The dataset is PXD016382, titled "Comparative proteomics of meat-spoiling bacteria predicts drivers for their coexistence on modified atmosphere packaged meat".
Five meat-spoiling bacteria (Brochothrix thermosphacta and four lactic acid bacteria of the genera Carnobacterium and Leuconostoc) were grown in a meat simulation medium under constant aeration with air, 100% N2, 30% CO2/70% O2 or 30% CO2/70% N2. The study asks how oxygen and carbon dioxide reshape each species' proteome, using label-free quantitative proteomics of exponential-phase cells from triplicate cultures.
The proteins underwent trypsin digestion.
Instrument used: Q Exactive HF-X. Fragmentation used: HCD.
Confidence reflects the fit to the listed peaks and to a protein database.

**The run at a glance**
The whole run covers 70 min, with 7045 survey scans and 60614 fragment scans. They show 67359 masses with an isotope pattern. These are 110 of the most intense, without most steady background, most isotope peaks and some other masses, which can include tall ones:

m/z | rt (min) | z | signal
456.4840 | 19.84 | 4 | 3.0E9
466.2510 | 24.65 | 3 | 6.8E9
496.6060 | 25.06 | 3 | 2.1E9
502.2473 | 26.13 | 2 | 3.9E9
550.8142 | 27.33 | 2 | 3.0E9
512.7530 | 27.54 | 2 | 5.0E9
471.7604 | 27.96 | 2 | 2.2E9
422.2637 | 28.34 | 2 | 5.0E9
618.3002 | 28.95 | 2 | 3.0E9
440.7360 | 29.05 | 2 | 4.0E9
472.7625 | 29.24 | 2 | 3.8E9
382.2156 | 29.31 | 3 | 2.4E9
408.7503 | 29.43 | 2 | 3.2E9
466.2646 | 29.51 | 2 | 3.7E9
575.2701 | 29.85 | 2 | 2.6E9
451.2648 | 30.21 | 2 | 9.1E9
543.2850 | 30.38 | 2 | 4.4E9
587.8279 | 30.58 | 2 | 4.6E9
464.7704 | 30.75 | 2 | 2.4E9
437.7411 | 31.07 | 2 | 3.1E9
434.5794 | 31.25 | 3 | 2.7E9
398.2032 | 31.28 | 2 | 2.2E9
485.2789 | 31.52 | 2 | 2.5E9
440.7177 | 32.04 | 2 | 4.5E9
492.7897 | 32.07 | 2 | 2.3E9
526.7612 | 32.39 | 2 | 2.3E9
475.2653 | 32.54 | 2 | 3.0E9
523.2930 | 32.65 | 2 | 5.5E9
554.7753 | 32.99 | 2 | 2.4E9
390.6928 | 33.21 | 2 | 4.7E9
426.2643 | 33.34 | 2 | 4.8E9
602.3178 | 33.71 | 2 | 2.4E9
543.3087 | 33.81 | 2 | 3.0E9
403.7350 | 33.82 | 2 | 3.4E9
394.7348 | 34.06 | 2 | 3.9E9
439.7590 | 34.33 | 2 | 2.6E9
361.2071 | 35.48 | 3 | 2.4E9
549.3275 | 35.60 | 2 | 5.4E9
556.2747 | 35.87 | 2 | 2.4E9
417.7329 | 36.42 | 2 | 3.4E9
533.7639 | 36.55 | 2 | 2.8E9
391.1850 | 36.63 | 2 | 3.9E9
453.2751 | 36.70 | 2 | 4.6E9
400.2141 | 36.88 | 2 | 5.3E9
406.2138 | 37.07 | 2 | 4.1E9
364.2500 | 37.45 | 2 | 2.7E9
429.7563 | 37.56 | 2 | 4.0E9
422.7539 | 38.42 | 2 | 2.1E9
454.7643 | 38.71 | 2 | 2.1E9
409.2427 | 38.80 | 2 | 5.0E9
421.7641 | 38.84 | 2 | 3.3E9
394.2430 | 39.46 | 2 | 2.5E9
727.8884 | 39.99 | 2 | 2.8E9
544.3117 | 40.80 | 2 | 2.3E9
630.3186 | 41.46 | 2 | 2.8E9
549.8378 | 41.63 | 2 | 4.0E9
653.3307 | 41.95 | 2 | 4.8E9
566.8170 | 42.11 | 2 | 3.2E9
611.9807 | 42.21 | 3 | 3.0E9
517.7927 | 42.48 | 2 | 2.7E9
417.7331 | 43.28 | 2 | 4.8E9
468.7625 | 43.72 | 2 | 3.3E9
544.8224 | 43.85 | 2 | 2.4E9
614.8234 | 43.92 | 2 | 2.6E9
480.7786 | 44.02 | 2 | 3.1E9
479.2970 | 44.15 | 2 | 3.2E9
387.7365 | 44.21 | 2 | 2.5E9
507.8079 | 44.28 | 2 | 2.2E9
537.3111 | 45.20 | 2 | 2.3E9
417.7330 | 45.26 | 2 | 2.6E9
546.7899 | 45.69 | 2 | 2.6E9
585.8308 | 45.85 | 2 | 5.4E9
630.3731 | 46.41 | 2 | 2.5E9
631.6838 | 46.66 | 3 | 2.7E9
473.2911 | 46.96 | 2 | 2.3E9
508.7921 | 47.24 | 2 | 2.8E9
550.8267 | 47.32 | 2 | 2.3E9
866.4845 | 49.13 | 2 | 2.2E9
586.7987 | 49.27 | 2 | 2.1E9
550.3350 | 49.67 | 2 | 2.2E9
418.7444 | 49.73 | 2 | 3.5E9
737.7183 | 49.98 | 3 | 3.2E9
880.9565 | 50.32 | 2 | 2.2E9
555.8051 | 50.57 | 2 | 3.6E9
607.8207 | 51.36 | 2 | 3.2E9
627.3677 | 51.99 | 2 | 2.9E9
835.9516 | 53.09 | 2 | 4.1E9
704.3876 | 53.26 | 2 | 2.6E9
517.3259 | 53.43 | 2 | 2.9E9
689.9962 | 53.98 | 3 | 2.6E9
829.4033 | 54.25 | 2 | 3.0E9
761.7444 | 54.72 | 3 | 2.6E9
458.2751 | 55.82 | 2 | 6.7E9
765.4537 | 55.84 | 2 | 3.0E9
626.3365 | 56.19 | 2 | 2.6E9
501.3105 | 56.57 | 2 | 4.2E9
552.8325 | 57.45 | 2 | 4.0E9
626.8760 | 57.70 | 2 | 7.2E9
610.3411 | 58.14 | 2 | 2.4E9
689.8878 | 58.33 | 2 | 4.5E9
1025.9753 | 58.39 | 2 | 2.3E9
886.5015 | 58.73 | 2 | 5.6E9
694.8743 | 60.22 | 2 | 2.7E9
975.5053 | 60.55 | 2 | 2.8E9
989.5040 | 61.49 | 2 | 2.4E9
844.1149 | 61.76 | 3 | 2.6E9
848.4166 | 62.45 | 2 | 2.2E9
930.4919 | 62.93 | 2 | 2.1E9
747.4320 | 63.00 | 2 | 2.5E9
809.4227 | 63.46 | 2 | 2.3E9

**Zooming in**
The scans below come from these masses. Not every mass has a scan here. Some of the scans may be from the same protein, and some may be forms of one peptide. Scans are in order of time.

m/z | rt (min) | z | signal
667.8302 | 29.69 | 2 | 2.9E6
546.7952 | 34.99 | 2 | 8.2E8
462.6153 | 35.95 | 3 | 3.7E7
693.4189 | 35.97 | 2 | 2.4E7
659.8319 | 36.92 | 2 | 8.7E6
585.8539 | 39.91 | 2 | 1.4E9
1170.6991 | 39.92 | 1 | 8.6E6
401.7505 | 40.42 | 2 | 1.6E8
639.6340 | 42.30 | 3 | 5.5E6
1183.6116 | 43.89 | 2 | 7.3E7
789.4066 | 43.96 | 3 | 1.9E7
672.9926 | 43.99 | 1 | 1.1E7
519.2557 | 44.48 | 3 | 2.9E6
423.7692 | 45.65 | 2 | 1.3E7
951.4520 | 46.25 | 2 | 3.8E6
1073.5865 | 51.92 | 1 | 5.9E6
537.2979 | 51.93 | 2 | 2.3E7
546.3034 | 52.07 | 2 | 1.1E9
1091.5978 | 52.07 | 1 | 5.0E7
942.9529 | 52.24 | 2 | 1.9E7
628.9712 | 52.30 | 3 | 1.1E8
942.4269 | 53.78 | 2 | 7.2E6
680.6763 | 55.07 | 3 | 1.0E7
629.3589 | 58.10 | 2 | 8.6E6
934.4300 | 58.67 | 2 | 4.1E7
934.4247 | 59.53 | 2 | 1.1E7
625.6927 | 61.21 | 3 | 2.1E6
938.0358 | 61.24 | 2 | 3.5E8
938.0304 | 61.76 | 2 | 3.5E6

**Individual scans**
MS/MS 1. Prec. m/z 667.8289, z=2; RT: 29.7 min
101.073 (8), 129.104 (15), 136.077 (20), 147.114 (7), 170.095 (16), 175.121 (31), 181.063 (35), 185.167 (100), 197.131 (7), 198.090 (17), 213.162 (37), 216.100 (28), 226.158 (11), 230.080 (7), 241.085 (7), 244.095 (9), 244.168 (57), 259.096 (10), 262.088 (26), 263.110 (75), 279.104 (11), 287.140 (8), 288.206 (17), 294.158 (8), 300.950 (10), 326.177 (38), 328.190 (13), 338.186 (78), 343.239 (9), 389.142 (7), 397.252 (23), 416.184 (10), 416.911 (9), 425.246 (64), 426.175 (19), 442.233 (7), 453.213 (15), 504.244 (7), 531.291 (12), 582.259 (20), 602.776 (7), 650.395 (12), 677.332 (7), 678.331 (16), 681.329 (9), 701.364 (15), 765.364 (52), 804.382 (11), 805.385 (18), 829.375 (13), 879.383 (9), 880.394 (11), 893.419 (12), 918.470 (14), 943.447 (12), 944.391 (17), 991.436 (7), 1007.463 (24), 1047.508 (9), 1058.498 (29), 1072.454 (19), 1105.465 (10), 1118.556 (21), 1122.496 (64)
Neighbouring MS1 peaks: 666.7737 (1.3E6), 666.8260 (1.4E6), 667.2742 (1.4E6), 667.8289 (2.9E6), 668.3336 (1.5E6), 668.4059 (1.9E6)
Best candidate: IVDNQSM(ox)NELR
Match confidence: very strong, 99%
Also possible: nothing close
From: ABC transporter (ATP-binding protein) (C122C_1355, A0ABM9V7W2)
Assignments:
175.121 → y1
288.206 → y2
531.291 → y4
678.331 → y5
765.364 → y6
893.419 → y7
1007.463 → y8
1122.496 → y9
213.162 → b2
328.190 → b3
442.233 → b4
701.364 → y6-64
1058.498 → y9-64
1105.465 → y9-17
602.776 → y10-17^2
185.167 → a2
101.073 → imm Q

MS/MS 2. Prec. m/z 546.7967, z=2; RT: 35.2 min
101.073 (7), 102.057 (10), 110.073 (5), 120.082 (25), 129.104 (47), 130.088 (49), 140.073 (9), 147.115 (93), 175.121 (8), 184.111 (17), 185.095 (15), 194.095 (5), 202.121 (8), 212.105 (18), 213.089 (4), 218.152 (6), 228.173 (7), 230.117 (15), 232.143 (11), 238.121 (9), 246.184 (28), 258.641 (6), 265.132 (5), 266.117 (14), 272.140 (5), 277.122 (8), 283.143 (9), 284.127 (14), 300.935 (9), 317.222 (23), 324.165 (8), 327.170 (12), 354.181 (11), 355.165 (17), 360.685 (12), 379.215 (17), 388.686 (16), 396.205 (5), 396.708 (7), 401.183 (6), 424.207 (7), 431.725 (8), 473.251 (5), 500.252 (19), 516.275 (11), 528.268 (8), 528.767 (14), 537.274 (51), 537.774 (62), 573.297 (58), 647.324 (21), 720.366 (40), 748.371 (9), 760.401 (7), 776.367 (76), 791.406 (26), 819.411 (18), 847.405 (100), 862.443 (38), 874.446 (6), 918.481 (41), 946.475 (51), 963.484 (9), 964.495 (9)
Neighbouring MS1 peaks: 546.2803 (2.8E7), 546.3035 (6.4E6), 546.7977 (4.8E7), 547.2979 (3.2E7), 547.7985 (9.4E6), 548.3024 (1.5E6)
Best candidate: RDEVFEAVK
Match confidence: very strong, 99%
Also possible: nothing close
From: diacetyl reductase [(S)-acetoin forming] (C122C_1679, A0A9Q3SXF0)
Assignments:
147.115 → y1
246.184 → y2
317.222 → y3
272.140 → b2
401.183 → b3
500.252 → b4
647.324 → b5
324.165 → b5^2
776.367 → b6
388.686 → b6^2
847.405 → b7
424.207 → b7^2
946.475 → b8
129.104 → y1-18
130.088 → y1-17
228.173 → y2-18
748.371 → a6
819.411 → a7
918.481 → a8
277.122 → int FE
102.057 → imm E
120.082 → imm F
Looks chimeric with: QTAAFGHFGR [z=2] - y1 175.121, b2 230.117, y2 232.143, y3 379.215, y4 516.275, y5 573.297, y6 720.366, y7 791.406, y8 862.443

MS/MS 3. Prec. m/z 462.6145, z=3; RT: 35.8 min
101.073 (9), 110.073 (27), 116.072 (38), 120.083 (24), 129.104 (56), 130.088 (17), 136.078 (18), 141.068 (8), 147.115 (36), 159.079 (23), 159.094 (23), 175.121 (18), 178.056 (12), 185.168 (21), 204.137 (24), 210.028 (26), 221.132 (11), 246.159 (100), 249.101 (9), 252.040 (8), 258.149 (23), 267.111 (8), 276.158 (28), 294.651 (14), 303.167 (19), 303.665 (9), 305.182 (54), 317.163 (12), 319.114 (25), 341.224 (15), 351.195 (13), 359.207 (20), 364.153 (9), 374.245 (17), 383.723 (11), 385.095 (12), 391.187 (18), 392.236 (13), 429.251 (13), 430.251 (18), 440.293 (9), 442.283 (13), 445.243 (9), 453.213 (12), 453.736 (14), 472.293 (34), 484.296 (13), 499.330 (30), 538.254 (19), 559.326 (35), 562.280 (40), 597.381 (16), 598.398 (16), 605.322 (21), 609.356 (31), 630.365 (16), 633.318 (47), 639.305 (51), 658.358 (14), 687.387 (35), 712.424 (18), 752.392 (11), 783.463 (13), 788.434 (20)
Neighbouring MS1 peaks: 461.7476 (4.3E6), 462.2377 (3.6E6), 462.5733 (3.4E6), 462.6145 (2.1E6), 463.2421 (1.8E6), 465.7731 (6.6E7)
Best candidate: SKVALVTGAGQGIGK
Match confidence: very strong, 99%
Also possible: nothing close
From: diacetyl reductase [(S)-acetoin forming] (C122C_1679, A0A9Q3SXF0)
Assignments:
147.115 → y1
204.137 → y2
374.245 → y4
559.326 → y6
630.365 → y7
687.387 → y8
788.434 → y9
499.330 → b5
598.398 → b6
129.104 → y1-18
130.088 → y1-17
341.224 → b7-18^2
101.073 → imm Q

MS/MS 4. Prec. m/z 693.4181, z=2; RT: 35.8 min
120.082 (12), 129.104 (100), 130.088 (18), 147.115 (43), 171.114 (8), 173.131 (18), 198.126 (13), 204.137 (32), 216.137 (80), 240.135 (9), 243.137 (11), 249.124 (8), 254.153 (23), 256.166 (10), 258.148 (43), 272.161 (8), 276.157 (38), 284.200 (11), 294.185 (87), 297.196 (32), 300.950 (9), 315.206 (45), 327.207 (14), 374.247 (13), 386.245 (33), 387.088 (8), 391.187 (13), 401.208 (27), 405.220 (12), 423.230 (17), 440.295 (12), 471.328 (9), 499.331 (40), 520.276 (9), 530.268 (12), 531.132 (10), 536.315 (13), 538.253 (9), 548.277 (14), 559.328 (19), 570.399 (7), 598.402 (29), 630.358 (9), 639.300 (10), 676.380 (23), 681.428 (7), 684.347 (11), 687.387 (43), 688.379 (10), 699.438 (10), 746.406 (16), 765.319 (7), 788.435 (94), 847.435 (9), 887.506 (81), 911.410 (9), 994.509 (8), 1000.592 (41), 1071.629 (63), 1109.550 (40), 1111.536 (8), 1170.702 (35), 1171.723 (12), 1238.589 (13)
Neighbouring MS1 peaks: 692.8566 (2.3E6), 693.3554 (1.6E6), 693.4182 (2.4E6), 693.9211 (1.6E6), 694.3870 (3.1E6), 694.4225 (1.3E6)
Same neutral mass as scan 3, in a different charge state and at about the same time. Shared peaks include that scan's b5, b6, y1, y2, y4, y6, y8 and y9.
Best candidate: SKVALVTGAGQGIGK
Match confidence: very strong, 99%
Also possible: nothing close
From: diacetyl reductase [(S)-acetoin forming] (C122C_1679, A0A9Q3SXF0)
Assignments:
147.115 → y1
204.137 → y2
374.247 → y4
559.328 → y6
687.387 → y8
788.435 → y9
887.506 → y10
1000.592 → y11
1071.629 → y12
536.315 → y12^2
1170.702 → y13
216.137 → b2
315.206 → b3
386.245 → b4
499.331 → b5
598.402 → b6
129.104 → y1-18
130.088 → y1-17
198.126 → b2-18
297.196 → b3-18
171.114 → int VA
240.135 → int VTG-18
258.148 → int VTG
284.200 → int VAL
Looks chimeric with: YRQNALTFDEK [z=2] - y2 276.157, y3 391.187, b6 746.406, b9 1109.550, b10 1238.589

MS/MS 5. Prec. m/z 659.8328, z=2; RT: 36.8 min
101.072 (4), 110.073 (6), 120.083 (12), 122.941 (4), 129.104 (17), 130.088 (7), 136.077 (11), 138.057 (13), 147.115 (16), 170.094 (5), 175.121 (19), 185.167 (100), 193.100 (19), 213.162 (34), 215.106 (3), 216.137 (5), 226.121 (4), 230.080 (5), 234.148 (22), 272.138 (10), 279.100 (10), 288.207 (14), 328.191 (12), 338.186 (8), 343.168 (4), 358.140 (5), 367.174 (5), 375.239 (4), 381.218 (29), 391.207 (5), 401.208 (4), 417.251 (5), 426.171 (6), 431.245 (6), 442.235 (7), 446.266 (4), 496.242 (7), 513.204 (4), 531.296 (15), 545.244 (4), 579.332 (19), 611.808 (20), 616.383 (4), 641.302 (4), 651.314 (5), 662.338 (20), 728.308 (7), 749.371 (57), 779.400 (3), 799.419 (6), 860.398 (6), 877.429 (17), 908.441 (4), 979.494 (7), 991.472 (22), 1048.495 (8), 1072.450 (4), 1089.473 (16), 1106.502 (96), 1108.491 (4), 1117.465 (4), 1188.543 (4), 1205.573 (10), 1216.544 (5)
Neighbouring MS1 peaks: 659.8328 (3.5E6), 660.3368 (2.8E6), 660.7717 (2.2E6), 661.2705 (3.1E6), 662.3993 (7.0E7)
Relative to scan 1, the neutral mass is about 15.99 Da lighter. Shared peaks include that scan's b2, b3, b4, y1, y2 and y4. Shifted by that mass: that scan's y5 to 662.338, y6 to 749.371, y7 to 877.429, y8 to 991.472, y9 to 1106.502.
Best candidate: IVDNQSMNELR
Match confidence: very strong, 99%
Also possible: nothing close
From: ABC transporter (ATP-binding protein) (C122C_1355, A0ABM9V7W2)
Assignments:
175.121 → y1
288.207 → y2
417.251 → y3
531.296 → y4
662.338 → y5
749.371 → y6
877.429 → y7
991.472 → y8
496.242 → y8^2
1106.502 → y9
1205.573 → y10
213.162 → b2
328.191 → b3
442.235 → b4
860.398 → y7-17
1089.473 → y9-17
545.244 → y9-17^2
1188.543 → y10-17
185.167 → a2
651.314 → precursor-17^2
215.106 → int VD
230.080 → int DN
358.140 → int DNQ
101.072 → imm Q

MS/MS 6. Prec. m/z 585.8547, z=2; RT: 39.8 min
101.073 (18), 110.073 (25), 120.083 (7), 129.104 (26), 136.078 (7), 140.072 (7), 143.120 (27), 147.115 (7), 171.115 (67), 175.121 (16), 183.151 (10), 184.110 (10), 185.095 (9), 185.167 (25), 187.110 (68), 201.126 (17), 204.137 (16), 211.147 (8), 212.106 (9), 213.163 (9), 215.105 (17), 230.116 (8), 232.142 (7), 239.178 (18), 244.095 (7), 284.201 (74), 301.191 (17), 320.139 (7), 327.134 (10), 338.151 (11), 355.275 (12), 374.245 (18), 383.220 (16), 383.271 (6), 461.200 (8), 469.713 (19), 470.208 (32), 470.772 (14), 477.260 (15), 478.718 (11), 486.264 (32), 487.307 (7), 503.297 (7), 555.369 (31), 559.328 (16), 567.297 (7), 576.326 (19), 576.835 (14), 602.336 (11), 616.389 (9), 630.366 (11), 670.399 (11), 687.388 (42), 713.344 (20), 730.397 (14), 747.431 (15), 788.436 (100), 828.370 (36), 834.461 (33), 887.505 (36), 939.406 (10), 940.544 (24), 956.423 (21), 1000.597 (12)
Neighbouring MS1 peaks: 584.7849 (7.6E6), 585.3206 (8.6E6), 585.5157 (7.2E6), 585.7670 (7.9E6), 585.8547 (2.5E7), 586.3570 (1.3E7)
Relative to scan 4, this peptide measures about 215.13 Da lighter. Shared peaks include that scan's y1, y2, y4, y6, y8, y9, y10 and y11. Shifted by that mass: that scan's b4 to 171.115 (b2 here), b5 to 284.201 (b3 here), b6 to 383.271 (b4 here).
Best candidate: VALVTGAGQGIGK
Match confidence: very strong, 99%
Also possible: nothing close
From: diacetyl reductase [(S)-acetoin forming] (C122C_1679, A0A9Q3SXF0)
Assignments:
147.115 → y1
204.137 → y2
374.245 → y4
559.328 → y6
630.366 → y7
687.388 → y8
788.436 → y9
887.505 → y10
1000.597 → y11
171.115 → b2
284.201 → b3
383.271 → b4
129.104 → y1-18
187.110 → y2-17
143.120 → a2
355.275 → a4
185.167 → int LV-28
201.126 → int VT
212.106 → int TGA-18
213.163 → int LV
230.116 → int TGA
101.073 → imm Q

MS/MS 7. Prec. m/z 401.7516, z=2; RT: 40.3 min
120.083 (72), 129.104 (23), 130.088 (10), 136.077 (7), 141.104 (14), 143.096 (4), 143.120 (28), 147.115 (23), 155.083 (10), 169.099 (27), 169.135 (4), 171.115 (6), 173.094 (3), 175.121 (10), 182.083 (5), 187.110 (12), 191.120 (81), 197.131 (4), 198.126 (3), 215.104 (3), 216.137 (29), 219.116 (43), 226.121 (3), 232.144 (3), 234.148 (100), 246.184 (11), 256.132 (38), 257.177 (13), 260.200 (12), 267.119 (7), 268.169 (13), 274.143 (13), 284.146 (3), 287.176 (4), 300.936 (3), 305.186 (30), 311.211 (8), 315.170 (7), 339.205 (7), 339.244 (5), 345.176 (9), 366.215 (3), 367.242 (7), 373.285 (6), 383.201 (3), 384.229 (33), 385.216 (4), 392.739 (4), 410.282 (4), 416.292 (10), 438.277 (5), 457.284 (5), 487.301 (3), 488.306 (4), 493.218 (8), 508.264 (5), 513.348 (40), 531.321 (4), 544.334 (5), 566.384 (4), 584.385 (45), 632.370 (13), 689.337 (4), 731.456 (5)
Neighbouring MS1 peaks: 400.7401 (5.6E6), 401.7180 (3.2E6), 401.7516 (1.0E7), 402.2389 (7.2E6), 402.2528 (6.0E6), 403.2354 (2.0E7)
Best candidate: AFAPGIVK
Match confidence: very strong, 99%
Also possible: nothing close
From: diacetyl reductase [(S)-acetoin forming] (C122C_1679, A0A9Q3SXF0)
Assignments:
147.115 → y1
246.184 → y2
416.292 → y4
513.348 → y5
257.177 → y5^2
584.385 → y6
731.456 → y7
219.116 → b2
129.104 → y1-18
130.088 → y1-17
191.120 → a2
226.121 → int APG
268.169 → int PGI
339.205 → int APGI
120.083 → imm F

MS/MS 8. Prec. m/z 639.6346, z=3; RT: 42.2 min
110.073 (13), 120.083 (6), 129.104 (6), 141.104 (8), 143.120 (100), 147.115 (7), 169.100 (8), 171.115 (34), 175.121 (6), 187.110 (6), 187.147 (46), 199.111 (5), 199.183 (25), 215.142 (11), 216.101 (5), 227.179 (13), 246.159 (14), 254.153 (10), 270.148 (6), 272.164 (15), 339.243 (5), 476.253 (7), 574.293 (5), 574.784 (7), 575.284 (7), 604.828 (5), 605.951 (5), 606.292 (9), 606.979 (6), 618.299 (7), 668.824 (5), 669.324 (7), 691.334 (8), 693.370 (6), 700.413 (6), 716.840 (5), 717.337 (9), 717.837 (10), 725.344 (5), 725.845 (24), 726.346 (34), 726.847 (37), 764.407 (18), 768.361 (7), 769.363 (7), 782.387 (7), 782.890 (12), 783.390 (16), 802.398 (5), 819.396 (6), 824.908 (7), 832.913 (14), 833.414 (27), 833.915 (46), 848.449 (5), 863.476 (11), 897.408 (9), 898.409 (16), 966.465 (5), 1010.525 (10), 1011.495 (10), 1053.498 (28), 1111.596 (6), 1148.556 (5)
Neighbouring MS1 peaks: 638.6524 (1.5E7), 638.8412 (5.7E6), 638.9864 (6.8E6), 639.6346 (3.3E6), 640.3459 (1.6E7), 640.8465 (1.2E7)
Best candidate: TPM(ox)M(ox)WDIAHEVGQNAGK
Match confidence: strong, 90%
Also possible: nothing close
From: diacetyl reductase [(S)-acetoin forming] (C122C_1679, A0A9Q3SXF0)
Assignments:
147.115 → y1
574.293 → y6
802.398 → y8
199.111 → b2
129.104 → y1-18
187.110 → y2-17
171.115 → a2
110.073 → imm H

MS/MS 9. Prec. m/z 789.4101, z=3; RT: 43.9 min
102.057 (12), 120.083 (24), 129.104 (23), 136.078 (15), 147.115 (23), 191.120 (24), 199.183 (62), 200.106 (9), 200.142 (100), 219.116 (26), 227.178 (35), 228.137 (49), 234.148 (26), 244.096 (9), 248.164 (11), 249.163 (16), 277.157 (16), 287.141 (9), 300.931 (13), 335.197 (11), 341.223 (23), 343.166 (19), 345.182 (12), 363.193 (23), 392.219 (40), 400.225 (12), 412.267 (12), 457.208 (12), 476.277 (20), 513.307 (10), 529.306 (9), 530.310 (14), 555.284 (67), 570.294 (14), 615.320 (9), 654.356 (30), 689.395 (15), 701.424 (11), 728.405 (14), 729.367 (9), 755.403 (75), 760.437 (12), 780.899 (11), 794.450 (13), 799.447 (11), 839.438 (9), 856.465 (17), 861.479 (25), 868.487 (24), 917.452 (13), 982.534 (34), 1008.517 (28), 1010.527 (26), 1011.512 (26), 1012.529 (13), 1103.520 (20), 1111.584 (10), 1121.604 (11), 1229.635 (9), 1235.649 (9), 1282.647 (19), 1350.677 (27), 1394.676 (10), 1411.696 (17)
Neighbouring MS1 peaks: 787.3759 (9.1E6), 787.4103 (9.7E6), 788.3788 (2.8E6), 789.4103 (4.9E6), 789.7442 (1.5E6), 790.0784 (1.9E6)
Best candidate: IINATSQAGVEGNENLTVYGSTK
Match confidence: very strong, 99%
Also possible: nothing close
From: diacetyl reductase [(S)-acetoin forming] (C122C_1679, A0A9Q3SXF0)
Assignments:
147.115 → y1
248.164 → y2
335.197 → y3
392.219 → y4
555.284 → y5
654.356 → y6
755.403 → y7
868.487 → y8
982.534 → y9
1111.584 → y10
1282.647 → y12
1411.696 → y13
227.178 → b2
341.223 → b3
513.307 → b5
728.405 → b7
799.447 → b8
856.465 → b9
129.104 → y1-18
1394.676 → y13-17
839.438 → b9-17
199.183 → a2
200.106 → int QA
244.096 → int NE
287.141 → int NAT
400.225 → int INAT
102.057 → imm E
136.078 → imm Y
Looks chimeric with: NIDNLM(ox)TANVIESK [z=2] - b2 228.137, y2 234.148, b3 343.166, y3 363.193, b4 457.208, y4 476.277, b5 570.294, y6 689.395, y8 861.479, y9 1008.517, y10 1121.604, y11 1235.649, y12 1350.677

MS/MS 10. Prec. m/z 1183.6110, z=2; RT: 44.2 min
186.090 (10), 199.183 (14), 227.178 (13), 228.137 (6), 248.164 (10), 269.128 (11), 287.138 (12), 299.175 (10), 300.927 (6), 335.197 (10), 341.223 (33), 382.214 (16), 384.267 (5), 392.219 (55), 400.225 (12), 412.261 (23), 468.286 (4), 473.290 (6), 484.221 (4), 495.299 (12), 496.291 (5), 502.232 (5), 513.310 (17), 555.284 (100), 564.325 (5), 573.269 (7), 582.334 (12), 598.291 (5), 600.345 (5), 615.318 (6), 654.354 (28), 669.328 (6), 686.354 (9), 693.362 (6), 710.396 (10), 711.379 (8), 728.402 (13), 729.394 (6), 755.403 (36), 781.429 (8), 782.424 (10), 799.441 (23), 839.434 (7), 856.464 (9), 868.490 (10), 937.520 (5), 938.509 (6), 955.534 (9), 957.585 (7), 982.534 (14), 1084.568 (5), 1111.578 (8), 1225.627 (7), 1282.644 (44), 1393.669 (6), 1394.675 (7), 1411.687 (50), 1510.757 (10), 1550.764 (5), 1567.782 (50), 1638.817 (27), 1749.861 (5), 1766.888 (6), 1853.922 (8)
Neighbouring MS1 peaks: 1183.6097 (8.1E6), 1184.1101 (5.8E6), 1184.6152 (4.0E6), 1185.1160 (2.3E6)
Same neutral mass as scan 9, at another charge and at about the same time. Shared peaks include scan 9's y5, y6, y7, y8, y9, y10, y12 and y13.
Best candidate: IINATSQAGVEGNENLTVYGSTK
Match confidence: very strong, 99%
Also possible: nothing close
From: diacetyl reductase [(S)-acetoin forming] (C122C_1679, A0A9Q3SXF0)
Assignments:
248.164 → y2
335.197 → y3
392.219 → y4
555.284 → y5
654.354 → y6
755.403 → y7
868.490 → y8
982.534 → y9
1111.578 → y10
1225.627 → y11
1282.644 → y12
1411.687 → y13
1510.757 → y14
1567.782 → y15
1638.817 → y16
1766.888 → y17
1853.922 → y18
227.178 → b2
341.223 → b3
412.261 → b4
513.310 → b5
600.345 → b6
728.402 → b7
799.441 → b8
856.464 → b9
955.534 → b10
1084.568 → b11
1393.669 → y13-18
1550.764 → y15-17
1749.861 → y17-17
495.299 → b5-18
582.334 → b6-18
710.396 → b7-18
711.379 → b7-17
781.429 → b8-18
839.434 → b9-17
937.520 → b10-18
938.509 → b10-17
199.183 → a2
384.267 → a4
186.090 → int NA
228.137 → int IN
269.128 → int NAT-18
287.138 → int NAT
299.175 → int INA
400.225 → int INAT
1394.675 → y13-18 isotope

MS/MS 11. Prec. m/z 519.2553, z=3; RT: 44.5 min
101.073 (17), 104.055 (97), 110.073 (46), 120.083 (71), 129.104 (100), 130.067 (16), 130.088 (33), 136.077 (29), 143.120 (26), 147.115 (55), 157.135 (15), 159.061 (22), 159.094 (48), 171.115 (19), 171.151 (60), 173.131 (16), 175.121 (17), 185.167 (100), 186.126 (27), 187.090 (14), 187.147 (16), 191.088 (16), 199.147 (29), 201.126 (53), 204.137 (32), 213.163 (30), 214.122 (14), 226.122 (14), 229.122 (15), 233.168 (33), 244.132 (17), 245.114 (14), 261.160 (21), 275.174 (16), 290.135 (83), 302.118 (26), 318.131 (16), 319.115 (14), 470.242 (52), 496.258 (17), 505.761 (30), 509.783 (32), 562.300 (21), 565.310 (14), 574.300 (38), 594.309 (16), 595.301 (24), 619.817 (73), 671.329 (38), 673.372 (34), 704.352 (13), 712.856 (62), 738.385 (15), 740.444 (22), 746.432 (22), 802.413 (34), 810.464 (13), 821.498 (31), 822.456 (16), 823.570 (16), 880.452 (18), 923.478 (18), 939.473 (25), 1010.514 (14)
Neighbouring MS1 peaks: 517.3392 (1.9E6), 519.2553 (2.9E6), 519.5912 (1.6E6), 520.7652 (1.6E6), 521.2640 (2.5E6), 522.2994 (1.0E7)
Relative to scan 8, the neutral mass is about 361.14 Da lighter. The peaks in common include that scan's y1, y6 and y8.
Best candidate: MWDIAHEVGQNAGK
Match confidence: very strong, 99%
Also possible: nothing close
From: diacetyl reductase [(S)-acetoin forming] (C122C_1679, A0A9Q3SXF0)
Assignments:
147.115 → y1
204.137 → y2
275.174 → y3
574.300 → y6
673.372 → y7
802.413 → y8
939.473 → y9
470.242 → y9^2
1010.514 → y10
505.761 → y10^2
562.300 → y11^2
619.817 → y12^2
712.856 → y13^2
318.131 → b2
129.104 → y1-18
130.088 → y1-17
186.126 → y2-18
704.352 → y13-17^2
290.135 → a2
201.126 → int DI-28
229.122 → int DI
302.118 → int WD
101.073 → imm Q
104.055 → imm M
110.073 → imm H
159.094 → imm W

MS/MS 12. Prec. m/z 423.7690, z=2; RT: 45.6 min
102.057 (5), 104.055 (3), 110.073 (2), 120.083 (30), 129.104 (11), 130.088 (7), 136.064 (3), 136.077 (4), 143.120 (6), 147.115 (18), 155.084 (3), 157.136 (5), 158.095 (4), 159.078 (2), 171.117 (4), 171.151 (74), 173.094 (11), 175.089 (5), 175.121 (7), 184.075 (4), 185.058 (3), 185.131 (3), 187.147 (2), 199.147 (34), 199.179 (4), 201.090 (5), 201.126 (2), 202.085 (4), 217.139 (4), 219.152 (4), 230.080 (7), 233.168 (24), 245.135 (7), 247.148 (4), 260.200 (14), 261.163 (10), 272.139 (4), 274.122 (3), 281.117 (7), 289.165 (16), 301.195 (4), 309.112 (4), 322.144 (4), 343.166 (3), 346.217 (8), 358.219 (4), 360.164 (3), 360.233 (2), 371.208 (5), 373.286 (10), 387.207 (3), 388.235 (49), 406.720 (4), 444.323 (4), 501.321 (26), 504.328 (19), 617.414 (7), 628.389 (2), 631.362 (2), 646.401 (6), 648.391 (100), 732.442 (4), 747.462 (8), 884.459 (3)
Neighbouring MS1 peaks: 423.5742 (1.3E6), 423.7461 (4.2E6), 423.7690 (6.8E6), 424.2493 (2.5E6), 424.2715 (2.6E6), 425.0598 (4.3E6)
Best candidate: VVFIVGGR
Match confidence: very strong, 99%
Also possible: nothing close
From: ABC transporter (ATP-binding protein) (C122C_1355, A0ABM9V7W2)
Assignments:
175.121 → y1
289.165 → y3
388.235 → y4
501.321 → y5
648.391 → y6
747.462 → y7
199.147 → b2
346.217 → b3
158.095 → y1-17
272.139 → y3-17
371.208 → y4-17
631.362 → y6-17
171.151 → a2
219.152 → int VF-28
233.168 → int FI-28
247.148 → int VF
261.163 → int FI
360.233 → int VFI
120.083 → imm F

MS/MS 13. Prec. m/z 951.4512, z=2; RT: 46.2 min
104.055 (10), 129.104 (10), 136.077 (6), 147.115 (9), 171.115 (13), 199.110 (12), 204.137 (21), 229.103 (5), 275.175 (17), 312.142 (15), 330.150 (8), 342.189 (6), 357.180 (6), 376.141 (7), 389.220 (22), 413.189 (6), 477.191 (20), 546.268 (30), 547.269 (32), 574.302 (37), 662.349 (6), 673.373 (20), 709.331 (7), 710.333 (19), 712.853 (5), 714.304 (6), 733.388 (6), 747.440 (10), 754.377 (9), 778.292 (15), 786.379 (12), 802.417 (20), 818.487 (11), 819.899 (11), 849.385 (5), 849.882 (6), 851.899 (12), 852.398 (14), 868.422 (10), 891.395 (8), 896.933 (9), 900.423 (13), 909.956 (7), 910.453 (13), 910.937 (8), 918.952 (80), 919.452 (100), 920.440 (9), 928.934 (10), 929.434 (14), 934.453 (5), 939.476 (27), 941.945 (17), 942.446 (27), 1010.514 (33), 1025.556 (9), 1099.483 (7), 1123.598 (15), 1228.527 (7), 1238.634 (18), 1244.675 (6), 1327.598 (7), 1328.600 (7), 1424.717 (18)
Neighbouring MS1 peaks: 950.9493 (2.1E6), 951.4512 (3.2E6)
Best candidate: TPMM(ox)WDIAHEVGQNAGK picked at isotope +1
Match confidence: very strong, 99%
Also possible: nothing close
From: diacetyl reductase [(S)-acetoin forming] (C122C_1679, A0A9Q3SXF0)
Assignments:
147.115 → y1
204.137 → y2
275.175 → y3
389.220 → y4
574.302 → y6
673.373 → y7
802.417 → y8
939.476 → y9
1010.514 → y10
1123.598 → y11
1238.634 → y12
1424.717 → y13
712.853 → y13^2
786.379 → y14^2
851.899 → y15^2
900.423 → y16^2
199.110 → b2
330.150 → b3
477.191 → b4
778.292 → b6
891.395 → b7
1099.483 → b9
1228.527 → b10
1327.598 → b11
849.385 → b15^2
129.104 → y1-18
754.377 → y14-64^2
819.899 → y15-64^2
868.422 → y16-64^2
312.142 → b3-18
413.189 → b4-64
714.304 → b6-64
171.115 → a2
918.952 → precursor-64^2
941.945 → precursor-18^2
942.446 → precursor-17^2
229.103 → int PM
376.141 → int PMM(ox)
104.055 → imm M
849.882 → b15^2 isotope
852.398 → y15^2 isotope
919.452 → precursor-64^2 isotope
1328.600 → b11 isotope

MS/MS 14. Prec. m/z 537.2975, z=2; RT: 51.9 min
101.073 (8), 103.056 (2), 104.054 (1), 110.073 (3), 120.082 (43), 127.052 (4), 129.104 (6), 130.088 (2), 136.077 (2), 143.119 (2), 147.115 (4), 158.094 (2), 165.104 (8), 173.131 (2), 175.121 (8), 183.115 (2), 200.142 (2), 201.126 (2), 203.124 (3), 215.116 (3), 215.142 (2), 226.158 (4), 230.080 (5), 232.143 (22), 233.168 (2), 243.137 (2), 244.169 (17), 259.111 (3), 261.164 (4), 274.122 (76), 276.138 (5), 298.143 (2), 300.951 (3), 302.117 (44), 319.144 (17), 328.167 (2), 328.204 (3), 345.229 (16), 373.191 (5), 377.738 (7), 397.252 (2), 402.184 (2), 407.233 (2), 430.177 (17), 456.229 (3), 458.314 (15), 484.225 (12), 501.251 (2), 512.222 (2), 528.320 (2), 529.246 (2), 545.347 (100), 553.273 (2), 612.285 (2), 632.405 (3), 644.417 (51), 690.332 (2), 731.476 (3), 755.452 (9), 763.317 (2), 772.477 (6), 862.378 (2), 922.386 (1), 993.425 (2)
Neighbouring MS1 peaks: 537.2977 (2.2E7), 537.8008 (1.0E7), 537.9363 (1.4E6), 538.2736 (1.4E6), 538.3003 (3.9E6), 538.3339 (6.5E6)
Best candidate: D(-h2o)GFQVSLIGR
Match confidence: strong, 85%
Also possible: nothing close
From: diacetyl reductase [(S)-acetoin forming] (C122C_1679, A0A9Q3SXF0)
Assignments:
175.121 → y1
232.143 → y2
345.229 → y3
458.314 → y4
545.347 → y5
644.417 → y6
772.477 → y7
302.117 → b3
430.177 → b4
529.246 → b5
158.094 → y1-17
215.116 → y2-17
328.204 → y3-17
528.320 → y5-17
755.452 → y7-17
377.738 → y7-18^2
512.222 → b5-17
127.052 → a2
274.122 → a3
402.184 → a4
501.251 → a5
173.131 → int SL-28
183.115 → int SL-18
201.126 → int SL
276.138 → int FQ
101.073 → imm Q
120.082 → imm F

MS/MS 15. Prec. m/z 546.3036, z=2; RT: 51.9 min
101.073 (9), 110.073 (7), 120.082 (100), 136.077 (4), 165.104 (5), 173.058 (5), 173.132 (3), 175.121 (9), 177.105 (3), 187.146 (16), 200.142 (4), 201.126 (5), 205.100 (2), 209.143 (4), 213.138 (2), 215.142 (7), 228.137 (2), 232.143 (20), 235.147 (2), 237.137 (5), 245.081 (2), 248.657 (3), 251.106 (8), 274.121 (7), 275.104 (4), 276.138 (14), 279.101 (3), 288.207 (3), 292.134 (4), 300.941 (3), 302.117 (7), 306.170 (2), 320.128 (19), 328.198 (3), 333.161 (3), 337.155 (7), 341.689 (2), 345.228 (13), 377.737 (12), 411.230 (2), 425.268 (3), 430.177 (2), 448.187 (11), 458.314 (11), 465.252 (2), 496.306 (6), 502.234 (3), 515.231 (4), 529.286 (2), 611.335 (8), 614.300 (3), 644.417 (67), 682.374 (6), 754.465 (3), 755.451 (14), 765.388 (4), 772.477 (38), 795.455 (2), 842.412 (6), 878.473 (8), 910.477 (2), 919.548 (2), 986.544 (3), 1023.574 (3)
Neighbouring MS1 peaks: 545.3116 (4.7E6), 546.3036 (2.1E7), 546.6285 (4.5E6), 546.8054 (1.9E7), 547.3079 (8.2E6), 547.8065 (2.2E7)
Against scan 14, the neutral mass is about 18.01 Da heavier. The peaks in common include that scan's y1, y2, y3, y4, y6 and y7. Moved by the same mass: scan 14's b3 to 320.128, b4 to 448.187.
Best candidate: DGFQVSLIGR
Match confidence: very strong, 99%
Also possible: nothing close
From: diacetyl reductase [(S)-acetoin forming] (C122C_1679, A0A9Q3SXF0)
Assignments:
175.121 → y1
232.143 → y2
345.228 → y3
458.314 → y4
644.417 → y6
772.477 → y7
919.548 → y8
173.058 → b2
320.128 → b3
448.187 → b4
328.198 → y3-17
754.465 → y7-18
755.451 → y7-17
377.737 → y7-18^2
302.117 → b3-18
430.177 → b4-18
292.134 → a3
173.132 → int SL-28
177.105 → int GF-28
200.142 → int QV-28
201.126 → int SL
205.100 → int GF
228.137 → int QV
276.138 → int FQ
333.161 → int GFQ
101.073 → imm Q
120.082 → imm F

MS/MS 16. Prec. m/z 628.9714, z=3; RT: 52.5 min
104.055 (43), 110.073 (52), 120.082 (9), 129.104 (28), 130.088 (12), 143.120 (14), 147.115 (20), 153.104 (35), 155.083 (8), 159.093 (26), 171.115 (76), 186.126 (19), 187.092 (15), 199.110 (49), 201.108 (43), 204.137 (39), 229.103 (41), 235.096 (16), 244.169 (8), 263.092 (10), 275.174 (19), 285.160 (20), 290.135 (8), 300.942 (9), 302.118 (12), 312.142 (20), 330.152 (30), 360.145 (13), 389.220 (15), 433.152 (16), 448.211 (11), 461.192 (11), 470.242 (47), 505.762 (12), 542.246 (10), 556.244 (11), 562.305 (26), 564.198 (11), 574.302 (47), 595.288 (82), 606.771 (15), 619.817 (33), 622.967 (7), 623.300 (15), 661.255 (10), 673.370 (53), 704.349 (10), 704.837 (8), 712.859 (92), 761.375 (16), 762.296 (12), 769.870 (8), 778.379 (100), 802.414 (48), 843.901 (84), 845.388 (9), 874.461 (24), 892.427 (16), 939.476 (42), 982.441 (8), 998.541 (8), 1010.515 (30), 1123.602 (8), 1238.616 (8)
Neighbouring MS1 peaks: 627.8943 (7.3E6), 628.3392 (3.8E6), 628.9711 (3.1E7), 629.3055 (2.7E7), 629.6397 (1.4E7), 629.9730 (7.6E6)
Against scan 8, the neutral mass is about 31.99 Da lighter. Recurring here: that scan's b2, y1, y6 and y8.
Best candidate: TPMMWDIAHEVGQNAGK
Match confidence: very strong, 99%
Also possible: nothing close
From: diacetyl reductase [(S)-acetoin forming] (C122C_1679, A0A9Q3SXF0)
Assignments:
147.115 → y1
204.137 → y2
275.174 → y3
389.220 → y4
574.302 → y6
673.370 → y7
802.414 → y8
939.476 → y9
470.242 → y9^2
1010.515 → y10
505.762 → y10^2
1123.602 → y11
562.305 → y11^2
619.817 → y12^2
712.859 → y13^2
778.379 → y14^2
843.901 → y15^2
892.427 → y16^2
595.288 → y16^3
199.110 → b2
330.152 → b3
461.192 → b4
542.246 → b9^2
606.771 → b10^2
129.104 → y1-18
130.088 → y1-17
186.126 → y2-18
704.349 → y13-17^2
769.870 → y14-17^2
312.142 → b3-18
171.115 → a2
622.967 → precursor-18^3
623.300 → precursor-17^3
201.108 → int PM-28
229.103 → int PM
235.096 → int MM-28
263.092 → int MM
285.160 → int VGQ
302.118 → int WD
360.145 → int PMM
564.198 → int MMWD
661.255 → int PMMWD
104.055 → imm M
110.073 → imm H
159.093 → imm W

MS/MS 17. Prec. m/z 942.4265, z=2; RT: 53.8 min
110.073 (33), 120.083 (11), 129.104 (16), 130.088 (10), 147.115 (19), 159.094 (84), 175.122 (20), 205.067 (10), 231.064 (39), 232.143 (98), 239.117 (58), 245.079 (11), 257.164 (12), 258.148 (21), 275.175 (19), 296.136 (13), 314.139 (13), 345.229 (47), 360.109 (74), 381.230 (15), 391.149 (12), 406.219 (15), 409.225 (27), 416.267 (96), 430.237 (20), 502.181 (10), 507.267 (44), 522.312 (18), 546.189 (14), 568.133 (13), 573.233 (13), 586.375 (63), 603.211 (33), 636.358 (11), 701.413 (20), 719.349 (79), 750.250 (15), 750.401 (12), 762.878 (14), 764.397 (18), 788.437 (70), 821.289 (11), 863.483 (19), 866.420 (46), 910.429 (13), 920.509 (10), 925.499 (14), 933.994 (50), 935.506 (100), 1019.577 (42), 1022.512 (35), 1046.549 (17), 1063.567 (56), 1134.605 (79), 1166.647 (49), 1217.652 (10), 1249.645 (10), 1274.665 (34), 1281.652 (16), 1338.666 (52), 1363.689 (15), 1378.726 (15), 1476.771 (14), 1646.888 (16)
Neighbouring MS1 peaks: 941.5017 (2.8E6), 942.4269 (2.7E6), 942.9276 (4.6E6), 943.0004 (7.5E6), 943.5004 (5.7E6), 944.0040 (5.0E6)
Best candidate: DDEWGM(ox)AQFSDGIALGR
Match confidence: very strong, 99%
Also possible: nothing close
From: diacetyl reductase [(S)-acetoin forming] (C122C_1679, A0A9Q3SXF0)
Assignments:
175.122 → y1
232.143 → y2
345.229 → y3
416.267 → y4
586.375 → y6
788.437 → y8
935.506 → y9
1063.567 → y10
1134.605 → y11
1281.652 → y12
1338.666 → y13
762.878 → y14^2
231.064 → b2
360.109 → b3
546.189 → b4
603.211 → b5
750.250 → b6
821.289 → b7
1046.549 → y10-17
1217.652 → y12-64
1274.665 → y13-64
910.429 → precursor-64^2
205.067 → int GM(ox)
245.079 → int DE
391.149 → int WGM(ox)
120.083 → imm F
159.094 → imm W
Looks chimeric with: HTGILNNLGVFPDTMQK [z=2] - y1 147.115, b2 239.117, y2 275.175, y3 406.219, b4 409.225, y4 507.267, b5 522.312, b6 636.358, y6 719.349, b7 750.401, b8 863.483, y7 866.420, b9 920.509, b10 1019.577, y9 1022.512, b11 1166.647, y11 1249.645, y12 1363.689, b13 1378.726, y13 1476.771, y15 1646.888

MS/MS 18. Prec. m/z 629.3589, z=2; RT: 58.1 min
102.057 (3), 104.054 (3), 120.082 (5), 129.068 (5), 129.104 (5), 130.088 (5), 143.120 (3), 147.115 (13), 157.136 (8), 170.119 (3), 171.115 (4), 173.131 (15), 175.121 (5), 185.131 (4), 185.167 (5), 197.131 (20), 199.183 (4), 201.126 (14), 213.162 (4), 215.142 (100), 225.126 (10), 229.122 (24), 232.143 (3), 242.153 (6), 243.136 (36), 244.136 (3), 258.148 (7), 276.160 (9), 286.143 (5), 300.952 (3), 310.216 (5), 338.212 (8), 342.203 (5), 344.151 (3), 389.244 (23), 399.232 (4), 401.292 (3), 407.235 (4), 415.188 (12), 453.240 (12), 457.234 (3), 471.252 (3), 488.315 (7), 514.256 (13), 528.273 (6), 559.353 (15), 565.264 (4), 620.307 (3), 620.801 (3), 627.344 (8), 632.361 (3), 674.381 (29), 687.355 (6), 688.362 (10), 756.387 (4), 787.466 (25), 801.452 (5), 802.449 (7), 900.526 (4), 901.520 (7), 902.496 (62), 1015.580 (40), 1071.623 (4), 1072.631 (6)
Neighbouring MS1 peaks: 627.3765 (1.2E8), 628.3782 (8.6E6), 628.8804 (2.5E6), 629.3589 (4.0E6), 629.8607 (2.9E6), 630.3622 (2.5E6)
Best candidate: EIIDLDAVLEK
Match confidence: very strong, 99%
Also possible: nothing close
From: ABC transporter (ATP-binding protein) (C122C_1355, A0ABM9V7W2)
Assignments:
147.115 → y1
276.160 → y2
389.244 → y3
488.315 → y4
559.353 → y5
674.381 → y6
787.466 → y7
902.496 → y8
1015.580 → y9
243.136 → b2
471.252 → b4
129.104 → y1-18
130.088 → y1-17
258.148 → y2-18
225.126 → b2-18
338.212 → b3-18
453.240 → b4-18
102.057 → a1
215.142 → a2
143.120 → int AV-28
171.115 → int AV
185.167 → int VL-28
201.126 → int ID-28
213.162 → int VL
229.122 → int ID
286.143 → int DAV
344.151 → int DLD
399.232 → int LDAV
415.188 → int DLDA
457.234 → int IDLD

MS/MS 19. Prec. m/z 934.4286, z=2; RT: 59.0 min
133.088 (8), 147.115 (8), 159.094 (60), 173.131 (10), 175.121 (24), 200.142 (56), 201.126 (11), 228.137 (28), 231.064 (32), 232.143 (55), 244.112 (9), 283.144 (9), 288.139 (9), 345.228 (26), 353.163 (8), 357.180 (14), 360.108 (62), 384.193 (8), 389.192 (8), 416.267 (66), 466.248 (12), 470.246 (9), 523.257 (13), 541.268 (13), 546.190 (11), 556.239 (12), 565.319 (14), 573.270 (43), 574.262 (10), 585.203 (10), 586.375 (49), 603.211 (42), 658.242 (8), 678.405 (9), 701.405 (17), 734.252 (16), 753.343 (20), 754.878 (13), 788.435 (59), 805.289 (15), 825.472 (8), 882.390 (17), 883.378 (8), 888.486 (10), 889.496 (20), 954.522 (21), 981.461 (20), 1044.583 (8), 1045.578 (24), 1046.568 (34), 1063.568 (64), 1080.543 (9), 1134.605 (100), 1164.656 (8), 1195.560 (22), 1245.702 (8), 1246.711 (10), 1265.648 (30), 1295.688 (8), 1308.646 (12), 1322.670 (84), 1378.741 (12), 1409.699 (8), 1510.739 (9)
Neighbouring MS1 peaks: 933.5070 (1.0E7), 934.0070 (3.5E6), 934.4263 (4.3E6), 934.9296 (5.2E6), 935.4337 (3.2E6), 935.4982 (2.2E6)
Against scan 17, this peptide measures about 16.00 Da lighter. The peaks in common include scan 17's y1, y2, y3, y4, y6, y8, y10 and y11. Moved by the same mass, divided by the ion's charge: scan 17's b6 to 734.252, b7 to 805.289, y12 to 1265.648, y13 to 1322.670, y14^2 to 754.878.
Best candidate: DDEWGMAQFSDGIALGR
Match confidence: very strong, 99%
Also possible: nothing close
From: diacetyl reductase [(S)-acetoin forming] (C122C_1679, A0A9Q3SXF0)
Assignments:
175.121 → y1
232.143 → y2
345.228 → y3
416.267 → y4
586.375 → y6
701.405 → y7
788.435 → y8
1063.568 → y10
1134.605 → y11
1265.648 → y12
1322.670 → y13
754.878 → y14^2
231.064 → b2
360.108 → b3
546.190 → b4
603.211 → b5
734.252 → b6
805.289 → b7
585.203 → b5-18
244.112 → int WG
357.180 → int DGIA
159.094 → imm W

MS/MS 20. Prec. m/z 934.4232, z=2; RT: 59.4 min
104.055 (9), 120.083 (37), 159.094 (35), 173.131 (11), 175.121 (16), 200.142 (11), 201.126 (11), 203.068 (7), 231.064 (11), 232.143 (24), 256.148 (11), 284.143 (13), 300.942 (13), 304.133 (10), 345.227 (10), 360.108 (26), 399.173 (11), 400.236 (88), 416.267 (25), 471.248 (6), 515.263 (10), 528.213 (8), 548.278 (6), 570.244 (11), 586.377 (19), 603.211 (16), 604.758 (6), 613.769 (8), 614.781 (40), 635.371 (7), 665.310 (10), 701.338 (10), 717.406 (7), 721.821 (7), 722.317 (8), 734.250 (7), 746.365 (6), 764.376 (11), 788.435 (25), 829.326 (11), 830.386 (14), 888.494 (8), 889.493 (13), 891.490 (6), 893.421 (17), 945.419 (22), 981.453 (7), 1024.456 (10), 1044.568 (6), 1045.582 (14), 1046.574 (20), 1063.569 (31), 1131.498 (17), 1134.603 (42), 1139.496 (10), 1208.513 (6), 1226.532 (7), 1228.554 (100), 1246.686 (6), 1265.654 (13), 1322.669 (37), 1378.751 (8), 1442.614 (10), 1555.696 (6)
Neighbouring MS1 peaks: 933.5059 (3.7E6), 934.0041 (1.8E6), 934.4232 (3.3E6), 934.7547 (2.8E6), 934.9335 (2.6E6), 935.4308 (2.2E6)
Same precursor as scan 19 and at about the same time. The peaks in common include that scan's y3, y4, y6, y8, y10, y11, y12 and y13.
Best candidate: DDEWGMAQFSDGIALGR
Match confidence: strong, 90%
Also possible: nothing close
From: diacetyl reductase [(S)-acetoin forming] (C122C_1679, A0A9Q3SXF0)
Assignments:
175.121 → y1
232.143 → y2
345.227 → y3
416.267 → y4
586.377 → y6
788.435 → y8
1063.569 → y10
1134.603 → y11
1265.654 → y12
1322.669 → y13
231.064 → b2
360.108 → b3
603.211 → b5
734.250 → b6
746.365 → y14-17^2
203.068 → a2
104.055 → imm M
120.083 → imm F
159.094 → imm W

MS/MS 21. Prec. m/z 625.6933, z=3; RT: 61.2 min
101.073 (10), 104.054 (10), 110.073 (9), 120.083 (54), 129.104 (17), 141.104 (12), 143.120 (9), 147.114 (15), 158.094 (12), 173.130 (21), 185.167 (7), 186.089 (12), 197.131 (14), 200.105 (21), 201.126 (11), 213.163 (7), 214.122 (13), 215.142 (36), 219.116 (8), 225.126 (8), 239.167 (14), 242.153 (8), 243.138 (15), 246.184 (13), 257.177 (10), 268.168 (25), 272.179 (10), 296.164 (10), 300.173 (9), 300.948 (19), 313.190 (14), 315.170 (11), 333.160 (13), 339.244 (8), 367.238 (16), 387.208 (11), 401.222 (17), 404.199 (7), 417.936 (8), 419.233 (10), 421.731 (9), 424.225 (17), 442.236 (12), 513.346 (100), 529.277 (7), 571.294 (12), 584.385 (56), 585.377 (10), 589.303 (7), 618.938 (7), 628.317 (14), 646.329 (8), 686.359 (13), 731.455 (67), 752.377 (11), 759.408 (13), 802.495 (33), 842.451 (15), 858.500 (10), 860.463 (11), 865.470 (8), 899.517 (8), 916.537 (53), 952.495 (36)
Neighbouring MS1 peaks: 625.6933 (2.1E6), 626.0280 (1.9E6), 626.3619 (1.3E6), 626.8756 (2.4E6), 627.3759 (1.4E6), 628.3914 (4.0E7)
Against scan 7, this peptide measures about 1072.57 Da heavier. The peaks in common include scan 7's y1, y2, y5, y5^2, y6 and y7.
Best candidate: ELAQFGITVNAFAPGIVK
Match confidence: very strong, 99%
Also possible: nothing close
From: diacetyl reductase [(S)-acetoin forming] (C122C_1679, A0A9Q3SXF0)
Assignments:
147.114 → y1
246.184 → y2
513.346 → y5
257.177 → y5^2
584.385 → y6
731.455 → y7
802.495 → y8
916.537 → y9
243.138 → b2
442.236 → b4
589.303 → b5
646.329 → b6
759.408 → b7
860.463 → b8
129.104 → y1-18
899.517 → y9-17
225.126 → b2-18
296.164 → b3-18
424.225 → b4-18
571.294 → b5-18
628.317 → b6-18
842.451 → b8-18
215.142 → a2
158.094 → int NA-28
173.130 → int TV-28
185.167 → int IV-28
186.089 → int NA
200.105 → int AQ
201.126 → int TV
213.163 → int IV
214.122 → int VN
219.116 → int AF
268.168 → int PGI
313.190 → int LAQ
315.170 → int TVN
333.160 → int QFG
367.238 → int PGIV
387.208 → int AFAP
404.199 → int AQFG
419.233 → int FGIT
101.073 → imm Q
120.083 → imm F

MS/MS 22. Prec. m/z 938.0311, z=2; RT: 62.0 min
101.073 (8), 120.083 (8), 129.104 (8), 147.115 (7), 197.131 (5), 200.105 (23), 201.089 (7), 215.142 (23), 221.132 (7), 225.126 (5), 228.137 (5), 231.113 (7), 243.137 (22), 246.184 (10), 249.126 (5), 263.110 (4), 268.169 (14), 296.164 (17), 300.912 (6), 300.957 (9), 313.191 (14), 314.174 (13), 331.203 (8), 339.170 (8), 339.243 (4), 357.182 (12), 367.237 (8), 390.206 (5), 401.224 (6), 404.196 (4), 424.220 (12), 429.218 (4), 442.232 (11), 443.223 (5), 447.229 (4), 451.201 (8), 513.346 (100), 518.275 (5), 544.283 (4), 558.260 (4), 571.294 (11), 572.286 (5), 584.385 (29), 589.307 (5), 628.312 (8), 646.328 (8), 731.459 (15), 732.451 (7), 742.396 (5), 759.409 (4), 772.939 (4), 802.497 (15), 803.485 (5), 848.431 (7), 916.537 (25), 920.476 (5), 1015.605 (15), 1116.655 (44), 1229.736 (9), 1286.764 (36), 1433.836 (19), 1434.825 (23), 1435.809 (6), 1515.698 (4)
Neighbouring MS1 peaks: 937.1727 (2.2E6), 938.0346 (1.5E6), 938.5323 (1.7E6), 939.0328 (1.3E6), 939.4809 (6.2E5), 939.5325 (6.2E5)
Same neutral mass as scan 21, in a different charge state. The peaks in common include that scan's b7, y1, y2, y5, y6, y7, y8 and y9.
Best candidate: ELAQFGITVNAFAPGIVK
Match confidence: very strong, 99%
Also possible: nothing close
From: diacetyl reductase [(S)-acetoin forming] (C122C_1679, A0A9Q3SXF0)
Assignments:
147.115 → y1
246.184 → y2
513.346 → y5
584.385 → y6
731.459 → y7
802.497 → y8
916.537 → y9
1015.605 → y10
1116.655 → y11
1229.736 → y12
1286.764 → y13
1433.836 → y14
243.137 → b2
314.174 → b3
442.232 → b4
589.307 → b5
646.328 → b6
759.409 → b7
129.104 → y1-18
772.939 → y15-17^2
225.126 → b2-18
296.164 → b3-18
424.220 → b4-18
571.294 → b5-18
572.286 → b5-17
628.312 → b6-18
215.142 → a2
200.105 → int AQ
268.169 → int PGI
313.191 → int LAQ
367.237 → int PGIV
404.196 → int AQFG
101.073 → imm Q
120.083 → imm F

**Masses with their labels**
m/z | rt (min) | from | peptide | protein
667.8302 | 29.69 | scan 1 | IVDNQSM(ox)NELR | ABC transporter (ATP-binding protein) (A0ABM9V7W2)
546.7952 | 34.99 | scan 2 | RDEVFEAVK | diacetyl reductase [(S)-acetoin forming] (A0A9Q3SXF0)
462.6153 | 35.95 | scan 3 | SKVALVTGAGQGIGK | diacetyl reductase [(S)-acetoin forming] (A0A9Q3SXF0)
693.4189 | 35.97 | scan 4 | SKVALVTGAGQGIGK | diacetyl reductase [(S)-acetoin forming] (A0A9Q3SXF0)
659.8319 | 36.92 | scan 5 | IVDNQSMNELR | ABC transporter (ATP-binding protein) (A0ABM9V7W2)
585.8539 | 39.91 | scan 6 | VALVTGAGQGIGK | diacetyl reductase [(S)-acetoin forming] (A0A9Q3SXF0)
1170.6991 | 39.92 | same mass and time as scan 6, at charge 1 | VALVTGAGQGIGK | diacetyl reductase [(S)-acetoin forming] (A0A9Q3SXF0)
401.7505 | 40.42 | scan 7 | AFAPGIVK | diacetyl reductase [(S)-acetoin forming] (A0A9Q3SXF0)
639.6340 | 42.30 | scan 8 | TPM(ox)M(ox)WDIAHEVGQNAGK | diacetyl reductase [(S)-acetoin forming] (A0A9Q3SXF0)
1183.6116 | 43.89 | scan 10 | IINATSQAGVEGNENLTVYGSTK | diacetyl reductase [(S)-acetoin forming] (A0A9Q3SXF0)
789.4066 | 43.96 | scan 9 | IINATSQAGVEGNENLTVYGSTK | diacetyl reductase [(S)-acetoin forming] (A0A9Q3SXF0)
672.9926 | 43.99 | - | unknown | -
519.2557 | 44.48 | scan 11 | MWDIAHEVGQNAGK | diacetyl reductase [(S)-acetoin forming] (A0A9Q3SXF0)
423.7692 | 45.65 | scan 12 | VVFIVGGR | ABC transporter (ATP-binding protein) (A0ABM9V7W2)
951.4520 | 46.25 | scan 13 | TPMM(ox)WDIAHEVGQNAGK picked at isotope +1 | diacetyl reductase [(S)-acetoin forming] (A0A9Q3SXF0)
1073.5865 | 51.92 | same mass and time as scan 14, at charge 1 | D(-h2o)GFQVSLIGR | diacetyl reductase [(S)-acetoin forming] (A0A9Q3SXF0)
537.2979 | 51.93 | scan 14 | D(-h2o)GFQVSLIGR | diacetyl reductase [(S)-acetoin forming] (A0A9Q3SXF0)
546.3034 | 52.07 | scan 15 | DGFQVSLIGR | diacetyl reductase [(S)-acetoin forming] (A0A9Q3SXF0)
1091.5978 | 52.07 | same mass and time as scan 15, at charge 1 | DGFQVSLIGR | diacetyl reductase [(S)-acetoin forming] (A0A9Q3SXF0)
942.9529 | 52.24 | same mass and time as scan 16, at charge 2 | TPMMWDIAHEVGQNAGK | diacetyl reductase [(S)-acetoin forming] (A0A9Q3SXF0)
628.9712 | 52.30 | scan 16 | TPMMWDIAHEVGQNAGK | diacetyl reductase [(S)-acetoin forming] (A0A9Q3SXF0)
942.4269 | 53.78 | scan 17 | DDEWGM(ox)AQFSDGIALGR | diacetyl reductase [(S)-acetoin forming] (A0A9Q3SXF0)
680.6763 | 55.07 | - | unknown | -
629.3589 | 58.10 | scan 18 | EIIDLDAVLEK | ABC transporter (ATP-binding protein) (A0ABM9V7W2)
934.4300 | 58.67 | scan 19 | DDEWGMAQFSDGIALGR | diacetyl reductase [(S)-acetoin forming] (A0A9Q3SXF0)
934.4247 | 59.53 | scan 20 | DDEWGMAQFSDGIALGR | diacetyl reductase [(S)-acetoin forming] (A0A9Q3SXF0)
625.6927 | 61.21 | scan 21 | ELAQFGITVNAFAPGIVK | diacetyl reductase [(S)-acetoin forming] (A0A9Q3SXF0)
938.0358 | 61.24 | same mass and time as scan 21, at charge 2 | ELAQFGITVNAFAPGIVK | diacetyl reductase [(S)-acetoin forming] (A0A9Q3SXF0)
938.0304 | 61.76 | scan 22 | ELAQFGITVNAFAPGIVK | diacetyl reductase [(S)-acetoin forming] (A0A9Q3SXF0)

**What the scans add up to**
- Scans 1, 5, 12 and 18: 3 peptides of ABC transporter (ATP-binding protein) (C122C_1355, A0ABM9V7W2). These scans cover residues 201-219 and 226-236 of its 250 residues.
- Scans 2, 3, 4, 6, 7, 8, 9, 10, 11, 13, 14, 15, 16, 17, 19, 20, 21 and 22: 10 peptides of diacetyl reductase [(S)-acetoin forming] (C122C_1679, A0A9Q3SXF0). These scans cover residues 2-16, 25-34, 63-71, 134-156 and 169-220 of its 256 residues.